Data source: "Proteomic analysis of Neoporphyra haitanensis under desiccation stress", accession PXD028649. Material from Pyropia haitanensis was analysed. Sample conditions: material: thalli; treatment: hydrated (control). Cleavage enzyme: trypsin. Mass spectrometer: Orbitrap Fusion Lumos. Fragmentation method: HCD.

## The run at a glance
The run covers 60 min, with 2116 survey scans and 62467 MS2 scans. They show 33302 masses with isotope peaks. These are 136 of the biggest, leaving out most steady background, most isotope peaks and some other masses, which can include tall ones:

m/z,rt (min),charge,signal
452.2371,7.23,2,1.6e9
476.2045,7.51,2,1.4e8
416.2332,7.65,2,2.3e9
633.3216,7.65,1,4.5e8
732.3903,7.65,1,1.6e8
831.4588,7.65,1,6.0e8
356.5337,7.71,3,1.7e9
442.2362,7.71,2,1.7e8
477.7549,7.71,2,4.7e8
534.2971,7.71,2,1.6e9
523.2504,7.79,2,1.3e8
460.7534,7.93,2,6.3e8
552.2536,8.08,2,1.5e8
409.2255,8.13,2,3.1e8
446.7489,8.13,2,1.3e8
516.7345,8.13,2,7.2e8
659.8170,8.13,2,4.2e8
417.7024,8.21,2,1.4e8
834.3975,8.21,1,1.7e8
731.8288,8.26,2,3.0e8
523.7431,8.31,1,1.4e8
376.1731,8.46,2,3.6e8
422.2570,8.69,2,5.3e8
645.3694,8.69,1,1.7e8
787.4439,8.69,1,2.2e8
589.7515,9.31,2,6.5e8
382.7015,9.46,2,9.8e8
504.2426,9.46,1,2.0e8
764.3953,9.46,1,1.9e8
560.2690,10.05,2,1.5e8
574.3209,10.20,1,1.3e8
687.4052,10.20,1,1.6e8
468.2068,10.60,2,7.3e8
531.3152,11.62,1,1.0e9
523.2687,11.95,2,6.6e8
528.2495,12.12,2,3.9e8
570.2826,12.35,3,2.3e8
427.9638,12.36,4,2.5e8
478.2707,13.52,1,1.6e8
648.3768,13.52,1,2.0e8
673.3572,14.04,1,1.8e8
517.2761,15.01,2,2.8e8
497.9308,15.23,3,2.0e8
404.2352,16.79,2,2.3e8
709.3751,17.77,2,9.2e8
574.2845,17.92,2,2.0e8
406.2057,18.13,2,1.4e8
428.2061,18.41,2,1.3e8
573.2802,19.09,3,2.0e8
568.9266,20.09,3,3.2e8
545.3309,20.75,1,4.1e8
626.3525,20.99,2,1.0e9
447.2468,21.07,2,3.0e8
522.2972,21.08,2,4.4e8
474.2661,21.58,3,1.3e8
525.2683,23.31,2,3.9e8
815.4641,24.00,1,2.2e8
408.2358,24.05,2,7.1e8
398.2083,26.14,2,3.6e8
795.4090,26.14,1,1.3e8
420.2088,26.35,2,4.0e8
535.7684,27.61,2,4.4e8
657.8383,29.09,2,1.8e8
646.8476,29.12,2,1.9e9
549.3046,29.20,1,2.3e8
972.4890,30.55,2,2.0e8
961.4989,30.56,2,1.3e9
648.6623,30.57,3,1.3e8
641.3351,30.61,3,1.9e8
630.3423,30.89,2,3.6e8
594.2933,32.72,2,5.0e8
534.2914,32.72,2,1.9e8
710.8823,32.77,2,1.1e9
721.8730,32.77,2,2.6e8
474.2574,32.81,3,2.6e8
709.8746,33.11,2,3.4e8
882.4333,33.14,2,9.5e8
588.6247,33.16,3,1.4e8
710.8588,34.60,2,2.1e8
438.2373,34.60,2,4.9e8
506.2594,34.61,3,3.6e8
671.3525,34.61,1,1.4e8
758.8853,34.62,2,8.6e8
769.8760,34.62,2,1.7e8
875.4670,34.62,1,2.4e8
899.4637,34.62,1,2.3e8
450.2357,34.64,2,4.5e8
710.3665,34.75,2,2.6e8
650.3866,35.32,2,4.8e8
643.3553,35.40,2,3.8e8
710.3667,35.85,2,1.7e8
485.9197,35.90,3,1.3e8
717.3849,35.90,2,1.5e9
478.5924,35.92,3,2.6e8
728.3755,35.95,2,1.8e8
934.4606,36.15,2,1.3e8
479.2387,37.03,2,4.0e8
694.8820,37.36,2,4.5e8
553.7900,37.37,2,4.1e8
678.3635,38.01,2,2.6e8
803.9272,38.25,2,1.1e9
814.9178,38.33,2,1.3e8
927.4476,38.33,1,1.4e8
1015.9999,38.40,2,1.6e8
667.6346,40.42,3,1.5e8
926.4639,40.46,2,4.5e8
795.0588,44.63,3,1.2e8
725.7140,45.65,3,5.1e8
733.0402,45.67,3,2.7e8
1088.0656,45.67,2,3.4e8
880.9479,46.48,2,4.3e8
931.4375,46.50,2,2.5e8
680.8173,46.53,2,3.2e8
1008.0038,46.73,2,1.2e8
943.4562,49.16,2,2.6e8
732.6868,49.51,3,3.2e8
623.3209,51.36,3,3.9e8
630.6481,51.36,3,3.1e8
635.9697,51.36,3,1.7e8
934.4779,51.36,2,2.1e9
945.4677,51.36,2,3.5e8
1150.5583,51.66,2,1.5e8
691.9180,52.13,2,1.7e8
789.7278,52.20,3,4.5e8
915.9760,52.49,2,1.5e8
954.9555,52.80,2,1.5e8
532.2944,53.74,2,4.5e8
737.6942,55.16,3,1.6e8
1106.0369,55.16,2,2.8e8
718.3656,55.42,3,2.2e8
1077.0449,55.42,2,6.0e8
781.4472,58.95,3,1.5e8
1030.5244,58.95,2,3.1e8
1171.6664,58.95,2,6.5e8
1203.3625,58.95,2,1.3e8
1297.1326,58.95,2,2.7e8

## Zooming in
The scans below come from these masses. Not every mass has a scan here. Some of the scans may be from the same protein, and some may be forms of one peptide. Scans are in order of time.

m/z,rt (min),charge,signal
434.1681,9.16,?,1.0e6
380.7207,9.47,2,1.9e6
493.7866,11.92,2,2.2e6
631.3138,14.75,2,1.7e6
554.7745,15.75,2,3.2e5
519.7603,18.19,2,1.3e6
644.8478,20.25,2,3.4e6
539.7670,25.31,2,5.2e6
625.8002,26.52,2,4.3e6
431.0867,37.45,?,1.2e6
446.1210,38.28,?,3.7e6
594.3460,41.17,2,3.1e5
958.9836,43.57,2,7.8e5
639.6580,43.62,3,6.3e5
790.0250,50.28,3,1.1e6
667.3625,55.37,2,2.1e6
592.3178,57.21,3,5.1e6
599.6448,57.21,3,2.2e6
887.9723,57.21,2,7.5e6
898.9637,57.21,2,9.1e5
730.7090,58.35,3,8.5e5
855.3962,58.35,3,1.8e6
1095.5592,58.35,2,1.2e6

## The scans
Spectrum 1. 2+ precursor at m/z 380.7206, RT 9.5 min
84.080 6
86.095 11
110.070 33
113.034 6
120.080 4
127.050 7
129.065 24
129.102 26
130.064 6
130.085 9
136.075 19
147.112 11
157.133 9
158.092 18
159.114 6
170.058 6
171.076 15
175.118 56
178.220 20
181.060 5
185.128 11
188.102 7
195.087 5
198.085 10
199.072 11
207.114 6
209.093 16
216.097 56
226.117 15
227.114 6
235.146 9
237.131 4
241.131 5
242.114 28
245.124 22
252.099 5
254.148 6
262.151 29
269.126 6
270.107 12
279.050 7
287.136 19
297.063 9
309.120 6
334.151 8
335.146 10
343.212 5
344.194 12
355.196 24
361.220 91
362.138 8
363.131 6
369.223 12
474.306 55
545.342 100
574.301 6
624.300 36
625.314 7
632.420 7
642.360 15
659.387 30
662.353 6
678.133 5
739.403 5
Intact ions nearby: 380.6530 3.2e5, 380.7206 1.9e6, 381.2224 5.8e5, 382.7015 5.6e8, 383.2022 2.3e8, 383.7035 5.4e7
Candidates: {"TNALVSR": 0.99}
Annotation:
m/z 545.342: y5
m/z 361.220: y3
m/z 175.118: y1
m/z 216.097: b2
m/z 474.306: y4
m/z 659.387: y6
m/z 262.151: y2
m/z 245.124: y2-NH3
m/z 287.136: b3
m/z 158.092: y1-NH3
m/z 642.360: y6-NH3
m/z 344.194: y3-NH3
m/z 270.107: b3-NH3
m/z 86.095: Imm-L/I
m/z 199.072: b2-NH3
m/z 185.128: int(AL)
m/z 198.085: b2-H2O
m/z 157.133: int(AL-CO)
m/z 188.102: a2
m/z 269.126: b3-H2O
m/z 343.212: y3-H2O

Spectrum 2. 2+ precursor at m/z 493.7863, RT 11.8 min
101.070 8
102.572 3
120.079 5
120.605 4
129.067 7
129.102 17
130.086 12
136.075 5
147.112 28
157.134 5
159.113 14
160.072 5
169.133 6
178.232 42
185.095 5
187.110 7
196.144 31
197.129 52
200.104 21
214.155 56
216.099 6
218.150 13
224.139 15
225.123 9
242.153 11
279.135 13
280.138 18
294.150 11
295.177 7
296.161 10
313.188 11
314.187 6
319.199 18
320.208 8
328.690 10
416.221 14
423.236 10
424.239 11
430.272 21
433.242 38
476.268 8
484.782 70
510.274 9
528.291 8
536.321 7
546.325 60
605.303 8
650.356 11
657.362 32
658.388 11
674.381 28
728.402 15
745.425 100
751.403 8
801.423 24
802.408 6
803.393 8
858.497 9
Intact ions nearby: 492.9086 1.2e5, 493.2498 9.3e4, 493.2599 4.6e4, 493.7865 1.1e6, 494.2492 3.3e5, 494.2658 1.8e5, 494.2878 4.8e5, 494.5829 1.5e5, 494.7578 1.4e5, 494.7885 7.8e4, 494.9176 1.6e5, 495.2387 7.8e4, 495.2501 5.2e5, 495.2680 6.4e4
Candidates: {"QLAQINTAK": 0.99}
Annotation:
m/z 745.425: y7
m/z 484.782: p-H2O++
m/z 546.325: y5
m/z 214.155: a2
m/z 433.242: y4
m/z 657.362: y6-NH3
m/z 674.381: y6
m/z 147.112: y1
m/z 200.104: int(AQ)
m/z 319.199: y3
m/z 129.102: y1-H2O
m/z 728.402: y7-NH3
m/z 224.139: b2-H2O
m/z 416.221: y4-NH3
m/z 218.150: y2
m/z 130.086: y1-NH3
m/z 313.188: b3
m/z 650.356: b6-H2O
m/z 242.153: b2
m/z 423.236: b4-H2O
m/z 328.690: y6-H2O++
m/z 296.161: b3-NH3
m/z 858.497: y8
m/z 225.123: b2-NH3
m/z 101.070: a1
m/z 751.403: b7-H2O
m/z 536.321: b5-H2O
m/z 295.177: b3-H2O
m/z 216.099: int(NT)

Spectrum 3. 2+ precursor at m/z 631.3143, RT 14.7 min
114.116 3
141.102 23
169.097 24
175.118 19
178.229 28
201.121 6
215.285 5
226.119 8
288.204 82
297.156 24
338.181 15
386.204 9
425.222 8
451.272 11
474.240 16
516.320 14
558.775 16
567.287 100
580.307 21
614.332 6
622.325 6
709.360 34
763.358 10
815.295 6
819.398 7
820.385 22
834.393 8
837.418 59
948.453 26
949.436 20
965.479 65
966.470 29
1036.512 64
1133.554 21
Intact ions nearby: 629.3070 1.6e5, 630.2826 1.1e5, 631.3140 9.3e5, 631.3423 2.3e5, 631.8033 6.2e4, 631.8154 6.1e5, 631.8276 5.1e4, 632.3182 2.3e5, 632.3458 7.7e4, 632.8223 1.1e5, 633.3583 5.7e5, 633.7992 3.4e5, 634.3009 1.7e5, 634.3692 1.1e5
Candidates: {"GAPAQQEELYR": 0.99}
Annotation:
m/z 567.287: y9++
m/z 965.479: y7
m/z 1036.512: y8
m/z 837.418: y6
m/z 709.360: y5
m/z 948.453: y7-NH3
m/z 297.156: b4
m/z 169.097: int(AP)
m/z 141.102: int(AP-CO)
m/z 820.385: y6-NH3
m/z 1133.554: y9
m/z 580.307: y4
m/z 175.118: y1
m/z 474.240: y7-H2O++
m/z 558.775: y9-NH3++
m/z 338.181: y2
m/z 451.272: y3
m/z 226.119: b3
m/z 425.222: b5
m/z 819.398: y6-H2O

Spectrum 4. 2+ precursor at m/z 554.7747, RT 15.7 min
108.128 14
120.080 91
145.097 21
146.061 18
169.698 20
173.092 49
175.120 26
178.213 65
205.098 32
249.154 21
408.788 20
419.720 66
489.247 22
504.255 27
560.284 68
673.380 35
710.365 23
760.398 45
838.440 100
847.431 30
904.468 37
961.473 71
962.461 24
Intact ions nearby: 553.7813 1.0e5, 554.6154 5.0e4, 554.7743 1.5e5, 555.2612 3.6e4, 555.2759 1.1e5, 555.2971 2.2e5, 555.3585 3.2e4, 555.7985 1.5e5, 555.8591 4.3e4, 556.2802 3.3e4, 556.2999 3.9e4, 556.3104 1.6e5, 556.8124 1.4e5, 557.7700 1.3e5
Candidates: {"FGGSSLANAER": 0.99}
Annotation:
m/z 120.080: Imm-F
m/z 961.473: y10
m/z 560.284: y5
m/z 760.398: y7
m/z 205.098: b2
m/z 847.431: y8
m/z 175.120: y1
m/z 489.247: y4

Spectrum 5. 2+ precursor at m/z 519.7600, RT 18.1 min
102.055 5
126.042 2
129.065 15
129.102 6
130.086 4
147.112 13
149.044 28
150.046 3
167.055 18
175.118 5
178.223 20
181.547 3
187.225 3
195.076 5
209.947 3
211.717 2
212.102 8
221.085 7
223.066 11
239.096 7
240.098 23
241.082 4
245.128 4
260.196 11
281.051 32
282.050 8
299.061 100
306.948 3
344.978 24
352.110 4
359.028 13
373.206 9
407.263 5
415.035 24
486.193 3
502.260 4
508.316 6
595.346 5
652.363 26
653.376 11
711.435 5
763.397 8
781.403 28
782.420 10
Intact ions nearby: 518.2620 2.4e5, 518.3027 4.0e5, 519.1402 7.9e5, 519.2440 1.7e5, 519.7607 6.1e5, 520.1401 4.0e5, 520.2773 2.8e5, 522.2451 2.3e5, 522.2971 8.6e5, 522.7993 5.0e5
Candidates: {"EQEGSTFLK": 0.99}
Annotation:
m/z 781.403: y7
m/z 652.363: y6
m/z 240.098: b2-H2O
m/z 147.112: y1
m/z 260.196: y2
m/z 763.397: y7-H2O
m/z 508.316: y4
m/z 129.102: y1-H2O
m/z 102.055: a1
m/z 595.346: y5
m/z 407.263: y3
m/z 241.082: b2-NH3
m/z 130.086: y1-NH3

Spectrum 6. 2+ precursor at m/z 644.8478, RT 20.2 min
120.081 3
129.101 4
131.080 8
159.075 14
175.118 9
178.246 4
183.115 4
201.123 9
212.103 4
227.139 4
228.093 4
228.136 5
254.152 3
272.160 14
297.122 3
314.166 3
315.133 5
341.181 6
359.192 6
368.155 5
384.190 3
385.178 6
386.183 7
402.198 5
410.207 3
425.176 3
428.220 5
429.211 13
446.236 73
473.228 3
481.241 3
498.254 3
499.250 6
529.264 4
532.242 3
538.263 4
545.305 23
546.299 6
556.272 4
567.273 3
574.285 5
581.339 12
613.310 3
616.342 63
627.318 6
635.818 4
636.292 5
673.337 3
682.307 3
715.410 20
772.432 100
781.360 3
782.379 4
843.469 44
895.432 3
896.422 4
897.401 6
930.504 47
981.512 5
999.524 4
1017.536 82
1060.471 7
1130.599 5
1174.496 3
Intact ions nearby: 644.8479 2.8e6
Candidates: {"SSIASAGVAVPSSR": 0.70}
Annotation:
m/z 772.432: y8
m/z 446.236: y4
m/z 616.342: y6
m/z 930.504: y10
m/z 545.305: y5
m/z 715.410: y7
m/z 159.075: int(AS)
m/z 272.160: int(SIA)
m/z 429.211: y4-NH3
m/z 175.118: y1
m/z 201.123: int(SI)
m/z 131.080: int(AS-CO)
m/z 499.250: b6-H2O
m/z 359.192: b4
m/z 341.181: b4-H2O
m/z 228.136: int(AGV)
m/z 574.285: b7
m/z 556.272: b7-H2O
m/z 183.115: int(SI-H2O)
m/z 254.152: int(SIA-H2O)

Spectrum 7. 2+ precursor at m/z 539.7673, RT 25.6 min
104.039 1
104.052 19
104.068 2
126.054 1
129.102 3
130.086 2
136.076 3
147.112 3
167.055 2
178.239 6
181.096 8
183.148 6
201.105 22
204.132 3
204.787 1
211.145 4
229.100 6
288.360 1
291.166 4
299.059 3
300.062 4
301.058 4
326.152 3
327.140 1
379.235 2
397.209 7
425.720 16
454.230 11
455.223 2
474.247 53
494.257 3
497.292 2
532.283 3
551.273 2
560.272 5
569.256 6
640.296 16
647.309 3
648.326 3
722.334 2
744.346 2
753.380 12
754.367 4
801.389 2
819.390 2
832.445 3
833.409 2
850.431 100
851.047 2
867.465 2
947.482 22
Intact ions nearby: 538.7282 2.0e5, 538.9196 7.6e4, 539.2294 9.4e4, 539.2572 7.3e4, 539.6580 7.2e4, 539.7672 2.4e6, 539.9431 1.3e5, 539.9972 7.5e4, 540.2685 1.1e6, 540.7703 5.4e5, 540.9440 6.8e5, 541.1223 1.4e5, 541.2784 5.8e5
Candidates: {"MPPLADYSGK": 0.99}
Annotation:
m/z 850.431: y8
m/z 474.247: y9++
m/z 201.105: a2
m/z 947.482: y9
m/z 104.052: Imm-M
m/z 425.720: y8++
m/z 640.296: y6
m/z 753.380: y7
m/z 454.230: y4
m/z 397.209: int(PLAD)
m/z 229.100: b2
m/z 569.256: y5
m/z 183.148: int(PL-CO)
m/z 560.272: int(PLADY)
m/z 291.166: y3
m/z 211.145: int(PL)
m/z 326.152: b3
m/z 204.132: y2
m/z 147.112: y1
m/z 129.102: y1-H2O
m/z 136.076: Imm-Y
m/z 494.257: int(PPLAD)
m/z 130.086: y1-NH3
m/z 833.409: y8-NH3
m/z 379.235: int(PPLA)

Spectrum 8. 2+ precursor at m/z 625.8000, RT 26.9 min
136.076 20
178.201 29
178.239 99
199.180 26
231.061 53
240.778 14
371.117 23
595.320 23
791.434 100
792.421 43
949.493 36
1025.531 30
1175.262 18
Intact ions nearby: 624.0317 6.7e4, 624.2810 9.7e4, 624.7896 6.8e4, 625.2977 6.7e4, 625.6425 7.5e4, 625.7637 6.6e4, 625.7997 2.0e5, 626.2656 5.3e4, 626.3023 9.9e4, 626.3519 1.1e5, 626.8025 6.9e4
Candidates: {"DDASAPVGYLDK": 0.90}
Annotation:
m/z 791.434: y7
m/z 231.061: b2
m/z 949.493: y9
m/z 371.117: b4-H2O
m/z 595.320: y5
m/z 136.076: Imm-Y

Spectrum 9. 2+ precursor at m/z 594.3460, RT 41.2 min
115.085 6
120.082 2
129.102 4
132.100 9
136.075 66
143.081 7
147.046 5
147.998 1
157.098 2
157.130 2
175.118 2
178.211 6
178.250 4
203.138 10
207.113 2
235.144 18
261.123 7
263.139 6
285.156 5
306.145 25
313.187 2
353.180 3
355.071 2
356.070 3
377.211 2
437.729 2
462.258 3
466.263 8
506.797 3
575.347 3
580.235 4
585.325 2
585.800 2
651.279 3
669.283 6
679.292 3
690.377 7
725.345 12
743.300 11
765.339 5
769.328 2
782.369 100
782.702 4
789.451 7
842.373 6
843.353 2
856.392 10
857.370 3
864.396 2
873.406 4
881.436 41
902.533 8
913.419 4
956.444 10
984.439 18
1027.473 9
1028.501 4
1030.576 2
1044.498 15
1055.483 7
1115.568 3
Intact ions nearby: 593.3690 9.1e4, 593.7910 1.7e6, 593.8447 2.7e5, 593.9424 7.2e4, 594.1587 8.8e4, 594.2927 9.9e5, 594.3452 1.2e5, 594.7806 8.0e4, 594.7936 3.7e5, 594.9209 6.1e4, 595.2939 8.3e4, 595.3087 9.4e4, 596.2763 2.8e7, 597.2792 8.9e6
Candidates: {"GVQLVDIVSTR as its M+1 isotope": 0.85}
Annotation:
m/z 902.533: y8
m/z 690.377: y6
m/z 789.451: y7
m/z 285.156: b3
m/z 129.102: a2
m/z 462.258: y4
m/z 575.347: y5
m/z 506.797: y9-H2O++
m/z 157.098: b2
m/z 1030.576: y9
m/z 175.118: y1
m/z 585.325: p-NH3++

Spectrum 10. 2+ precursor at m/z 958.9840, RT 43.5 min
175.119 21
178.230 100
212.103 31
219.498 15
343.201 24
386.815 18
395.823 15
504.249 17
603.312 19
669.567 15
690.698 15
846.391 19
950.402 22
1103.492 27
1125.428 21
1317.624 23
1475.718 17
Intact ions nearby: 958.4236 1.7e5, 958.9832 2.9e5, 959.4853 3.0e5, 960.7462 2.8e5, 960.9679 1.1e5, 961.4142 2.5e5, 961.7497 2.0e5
Candidates: {"ASALVSATIDAAAGDVGNDAK": 0.90}
Annotation:
m/z 212.103: b3-H2O
m/z 1103.492: y12
m/z 343.201: b4
m/z 1317.624: y14
m/z 603.312: y6
m/z 846.391: y9
m/z 1475.718: y16
m/z 504.249: y5

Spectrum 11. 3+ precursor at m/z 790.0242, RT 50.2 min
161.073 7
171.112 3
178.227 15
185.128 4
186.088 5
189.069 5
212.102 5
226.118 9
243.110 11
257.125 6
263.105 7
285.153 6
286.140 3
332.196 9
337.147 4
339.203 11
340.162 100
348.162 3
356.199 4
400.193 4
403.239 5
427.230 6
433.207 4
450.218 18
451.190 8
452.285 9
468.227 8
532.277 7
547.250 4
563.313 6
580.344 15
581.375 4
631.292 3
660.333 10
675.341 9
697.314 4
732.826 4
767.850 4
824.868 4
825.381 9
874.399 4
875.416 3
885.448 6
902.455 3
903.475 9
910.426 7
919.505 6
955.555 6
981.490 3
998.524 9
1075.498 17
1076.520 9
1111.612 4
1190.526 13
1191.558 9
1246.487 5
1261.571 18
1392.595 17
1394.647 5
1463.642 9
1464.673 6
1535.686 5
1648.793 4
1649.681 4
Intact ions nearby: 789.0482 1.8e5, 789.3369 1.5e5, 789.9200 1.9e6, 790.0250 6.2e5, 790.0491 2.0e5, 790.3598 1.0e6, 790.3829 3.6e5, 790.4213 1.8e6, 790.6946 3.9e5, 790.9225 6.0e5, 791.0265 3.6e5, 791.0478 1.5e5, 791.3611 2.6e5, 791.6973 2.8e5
Candidates: none found

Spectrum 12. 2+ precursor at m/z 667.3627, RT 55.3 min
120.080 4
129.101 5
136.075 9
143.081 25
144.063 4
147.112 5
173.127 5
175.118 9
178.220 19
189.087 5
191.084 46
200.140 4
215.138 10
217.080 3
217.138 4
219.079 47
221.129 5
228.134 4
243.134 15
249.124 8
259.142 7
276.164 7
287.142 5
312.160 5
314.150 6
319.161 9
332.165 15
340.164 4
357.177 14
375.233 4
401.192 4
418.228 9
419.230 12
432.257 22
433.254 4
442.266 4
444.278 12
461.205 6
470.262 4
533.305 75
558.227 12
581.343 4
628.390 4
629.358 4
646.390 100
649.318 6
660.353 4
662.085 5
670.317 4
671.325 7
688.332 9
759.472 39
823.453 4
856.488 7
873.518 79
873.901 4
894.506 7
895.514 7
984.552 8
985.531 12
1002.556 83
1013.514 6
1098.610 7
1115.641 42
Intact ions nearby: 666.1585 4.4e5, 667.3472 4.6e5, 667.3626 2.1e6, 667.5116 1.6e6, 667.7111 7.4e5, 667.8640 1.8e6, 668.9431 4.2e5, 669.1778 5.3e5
Candidates: unassigned

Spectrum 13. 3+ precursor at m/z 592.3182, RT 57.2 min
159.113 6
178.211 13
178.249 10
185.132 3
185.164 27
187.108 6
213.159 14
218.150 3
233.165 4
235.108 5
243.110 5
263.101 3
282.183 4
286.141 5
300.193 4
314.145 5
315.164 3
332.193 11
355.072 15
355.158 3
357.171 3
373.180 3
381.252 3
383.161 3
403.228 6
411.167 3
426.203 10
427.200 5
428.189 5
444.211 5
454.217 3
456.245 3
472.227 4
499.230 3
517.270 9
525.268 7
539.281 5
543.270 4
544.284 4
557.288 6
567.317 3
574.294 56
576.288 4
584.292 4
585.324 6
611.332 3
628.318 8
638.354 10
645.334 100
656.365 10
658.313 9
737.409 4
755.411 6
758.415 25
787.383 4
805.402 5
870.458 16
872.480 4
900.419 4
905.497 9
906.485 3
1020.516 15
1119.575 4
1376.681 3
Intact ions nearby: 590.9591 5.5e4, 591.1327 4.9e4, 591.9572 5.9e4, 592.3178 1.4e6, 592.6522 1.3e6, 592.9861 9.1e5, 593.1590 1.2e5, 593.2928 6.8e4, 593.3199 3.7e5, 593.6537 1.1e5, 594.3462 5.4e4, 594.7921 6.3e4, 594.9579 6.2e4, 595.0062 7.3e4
Candidates: {"IVSVADAVDFIAGNANAK": 0.99}
Annotation:
m/z 645.334: y7
m/z 574.294: y6
m/z 185.164: a2
m/z 758.415: y8
m/z 870.458: b9
m/z 1020.516: y10
m/z 213.159: b2
m/z 332.193: y3
m/z 638.354: b7-H2O
m/z 656.365: b7
m/z 905.497: y9
m/z 517.270: y5
m/z 585.324: b6
m/z 159.113: int(VS-CO)
m/z 403.228: y4
m/z 187.108: int(VS)
m/z 286.141: int(VAD)
m/z 314.145: int(AGNA)
m/z 235.108: int(DF-CO)
m/z 243.110: int(AGN)
m/z 300.193: b3
m/z 282.183: b3-H2O
m/z 1119.575: y11
m/z 737.409: b8-H2O
m/z 381.252: b4-H2O
m/z 315.164: y3-NH3
m/z 1376.681: y14
m/z 263.101: int(DF)
m/z 218.150: y2
m/z 567.317: b6-H2O

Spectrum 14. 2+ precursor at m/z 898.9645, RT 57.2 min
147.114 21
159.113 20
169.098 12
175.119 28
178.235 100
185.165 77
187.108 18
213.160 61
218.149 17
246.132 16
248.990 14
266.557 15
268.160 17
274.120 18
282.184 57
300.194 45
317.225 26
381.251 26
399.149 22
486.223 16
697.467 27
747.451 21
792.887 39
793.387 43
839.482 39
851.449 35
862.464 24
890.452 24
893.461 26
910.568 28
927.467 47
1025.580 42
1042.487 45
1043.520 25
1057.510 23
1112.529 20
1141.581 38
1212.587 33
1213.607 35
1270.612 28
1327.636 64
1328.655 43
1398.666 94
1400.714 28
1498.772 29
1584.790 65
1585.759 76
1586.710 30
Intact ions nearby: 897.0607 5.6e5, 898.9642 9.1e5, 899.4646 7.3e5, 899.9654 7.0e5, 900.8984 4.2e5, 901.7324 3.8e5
Relative to scan 13, this peptide measures about 21.98 Da heavier. Shared peaks include that scan's b2, b3 and y2. Moved by the same mass: that scan's y10 to 1042.487, y11 to 1141.581, y14 to 1398.666.
Candidates: {"IVSVADAVDFIAGNANAK with a sodium ion in place of a proton (+21.982 Da) (unlocalised)": 0.90}
Annotation:
m/z 1398.666: y14
m/z 185.165: a2
m/z 1584.790: y16
m/z 1327.636: y13
m/z 213.160: b2
m/z 282.184: b3-H2O
m/z 1042.487: y10
m/z 300.194: b3
m/z 793.387: y16++ isotope
m/z 792.887: y16++
m/z 1141.581: y11
m/z 1212.587: y12
m/z 381.251: b4-H2O
m/z 890.452: p-NH3++
m/z 147.114: y1
m/z 159.113: int(VS-CO)
m/z 187.108: int(VS)
m/z 218.149: y2
m/z 169.098: int(VS-H2O)

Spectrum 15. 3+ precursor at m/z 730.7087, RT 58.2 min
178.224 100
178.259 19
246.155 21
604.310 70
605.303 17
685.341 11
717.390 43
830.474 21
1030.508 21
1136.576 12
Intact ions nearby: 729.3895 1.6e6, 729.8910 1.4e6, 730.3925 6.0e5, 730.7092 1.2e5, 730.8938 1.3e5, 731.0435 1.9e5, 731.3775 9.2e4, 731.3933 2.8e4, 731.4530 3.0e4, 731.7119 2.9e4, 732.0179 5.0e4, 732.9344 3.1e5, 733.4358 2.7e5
Candidates: {"VSSDVQSLVDMQALLGVSDAR": 0.90}
Annotation:
m/z 604.310: y6
m/z 717.390: y7
m/z 1030.508: b10
m/z 830.474: y8
m/z 246.155: y2

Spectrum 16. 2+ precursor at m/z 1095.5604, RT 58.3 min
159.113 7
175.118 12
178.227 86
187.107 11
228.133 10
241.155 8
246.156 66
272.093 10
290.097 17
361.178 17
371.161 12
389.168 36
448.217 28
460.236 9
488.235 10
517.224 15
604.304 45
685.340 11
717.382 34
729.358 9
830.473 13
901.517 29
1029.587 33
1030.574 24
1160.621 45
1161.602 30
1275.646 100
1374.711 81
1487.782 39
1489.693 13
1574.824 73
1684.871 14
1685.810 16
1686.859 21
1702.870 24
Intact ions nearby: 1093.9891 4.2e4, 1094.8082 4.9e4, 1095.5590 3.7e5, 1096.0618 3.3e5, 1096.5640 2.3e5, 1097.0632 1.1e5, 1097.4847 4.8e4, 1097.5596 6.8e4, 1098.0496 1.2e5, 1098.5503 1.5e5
Same neutral mass as scan 15, at another charge and at about the same time. Shared peaks include scan 15's y2, y6, y7 and y8.
Candidates: {"VSSDVQSLVDMQALLGVSDAR": 0.99}
Annotation:
m/z 1275.646: y12
m/z 1374.711: y13
m/z 1574.824: y15
m/z 246.156: y2
m/z 1160.621: y11
m/z 604.304: y6
m/z 1487.782: y14
m/z 389.168: b4
m/z 717.382: y7
m/z 1029.587: y10
m/z 901.517: y9
m/z 448.217: y4
m/z 1702.870: y16
m/z 361.178: y3
m/z 290.097: int(SSD)
m/z 1684.871: y16-H2O
m/z 830.473: y8
m/z 175.118: y1
m/z 371.161: b4-H2O
m/z 187.107: b2
m/z 488.235: b5
m/z 228.133: int(VQ)
m/z 159.113: a2

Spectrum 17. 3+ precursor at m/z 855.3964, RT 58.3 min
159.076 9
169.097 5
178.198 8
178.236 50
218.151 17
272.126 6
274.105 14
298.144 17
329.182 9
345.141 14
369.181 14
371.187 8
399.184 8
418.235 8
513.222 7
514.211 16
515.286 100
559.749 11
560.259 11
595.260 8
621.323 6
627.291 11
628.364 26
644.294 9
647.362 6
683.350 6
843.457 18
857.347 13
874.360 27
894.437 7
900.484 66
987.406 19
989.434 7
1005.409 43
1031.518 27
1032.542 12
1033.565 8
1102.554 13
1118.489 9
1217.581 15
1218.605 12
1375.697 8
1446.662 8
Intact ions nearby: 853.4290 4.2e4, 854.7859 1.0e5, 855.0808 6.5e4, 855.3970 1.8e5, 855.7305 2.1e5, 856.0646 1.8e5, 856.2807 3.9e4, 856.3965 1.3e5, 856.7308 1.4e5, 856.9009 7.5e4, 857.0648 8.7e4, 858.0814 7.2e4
Candidates: {"QMGVDIDDMLASADAMGSQLPAEAK": 0.99}
Annotation:
m/z 515.286: y5
m/z 900.484: y9
m/z 1005.409: b9
m/z 1031.518: y10
m/z 874.360: b8
m/z 628.364: y6
m/z 987.406: b9-H2O
m/z 843.457: y8
m/z 218.151: y2
m/z 1217.581: y12
m/z 274.105: int(SAD)
m/z 345.141: int(ASAD)
m/z 857.347: b8-NH3
m/z 1102.554: y11
m/z 627.291: b6-NH3
m/z 1118.489: b10
m/z 159.076: int(AS)
m/z 329.182: y3-H2O
m/z 1446.662: y15
m/z 418.235: y4
m/z 513.222: b5-H2O
m/z 272.126: int(GVD)
m/z 169.097: int(PA)

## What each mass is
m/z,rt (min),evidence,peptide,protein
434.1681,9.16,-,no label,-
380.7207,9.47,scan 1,TNALVSR,Uncharacterized protein (A0ACC3CDQ0)
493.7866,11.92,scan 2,QLAQINTAK,Uncharacterized protein (A0ACC3BIV8)
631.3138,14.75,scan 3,GAPAQQEELYR,Uncharacterized protein (A0ACC3CDQ0)
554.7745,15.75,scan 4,FGGSSLANAER,Uncharacterized protein (A0ACC3BMT7)
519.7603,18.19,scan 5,EQEGSTFLK,Uncharacterized protein (A0ACC3C914)
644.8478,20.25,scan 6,SSIASAGVAVPSSR (uncertain),-
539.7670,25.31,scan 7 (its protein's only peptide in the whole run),MPPLADYSGK,Uncharacterized protein (A0ACC3CBD7) (rests on one peptide)
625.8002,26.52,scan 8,DDASAPVGYLDK,Uncharacterized protein (A0ACC3C8I0)
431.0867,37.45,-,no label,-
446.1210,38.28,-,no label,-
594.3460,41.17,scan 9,GVQLVDIVSTR as its M+1 isotope,Uncharacterized protein (A0ACC3BMT7)
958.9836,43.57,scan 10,ASALVSATIDAAAGDVGNDAK,Uncharacterized protein (A0ACC3CDQ0)
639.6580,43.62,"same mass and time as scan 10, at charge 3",ASALVSATIDAAAGDVGNDAK,Uncharacterized protein (A0ACC3CDQ0)
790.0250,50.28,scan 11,no label,-
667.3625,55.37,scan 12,no label,-
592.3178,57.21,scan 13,IVSVADAVDFIAGNANAK,Uncharacterized protein (A0ACC3C8I0)
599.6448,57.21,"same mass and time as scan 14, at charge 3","IVSVADAVDFIAGNANAK and a sodium ion in place of a proton (+21.982 Da), position not fixed by the fragments",Uncharacterized protein (A0ACC3C8I0)
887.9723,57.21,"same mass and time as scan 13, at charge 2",IVSVADAVDFIAGNANAK,Uncharacterized protein (A0ACC3C8I0)
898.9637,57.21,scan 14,"IVSVADAVDFIAGNANAK and a sodium ion in place of a proton (+21.982 Da), position not fixed by the fragments",Uncharacterized protein (A0ACC3C8I0)
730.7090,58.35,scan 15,VSSDVQSLVDMQALLGVSDAR,Uncharacterized protein (A0ACC3CDQ0)
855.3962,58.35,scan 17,QMGVDIDDMLASADAMGSQLPAEAK,Uncharacterized protein (A0ACC3CDQ0)
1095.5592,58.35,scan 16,VSSDVQSLVDMQALLGVSDAR,Uncharacterized protein (A0ACC3CDQ0)

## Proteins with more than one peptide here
- Scans 1, 3, 10, 15, 16 and 17: 5 peptides of Uncharacterized protein (I4F81_010888, A0ACC3CDQ0, Pyropia yezoensis). These scans cover residues 136-142, 419-439, 497-507, 520-540 and 639-663 of its 677 residues.
- Scans 4 and 9: 2 peptides of Uncharacterized protein (I4F81_001502, A0ACC3BMT7, Pyropia yezoensis). These scans cover residues 118-128 and 423-433 of its 563 residues.
- Scans 8, 13 and 14: 2 peptides of Uncharacterized protein (I4F81_008804, A0ACC3C8I0, Pyropia yezoensis). These scans cover residues 90-101 and 163-180 of its 180 residues.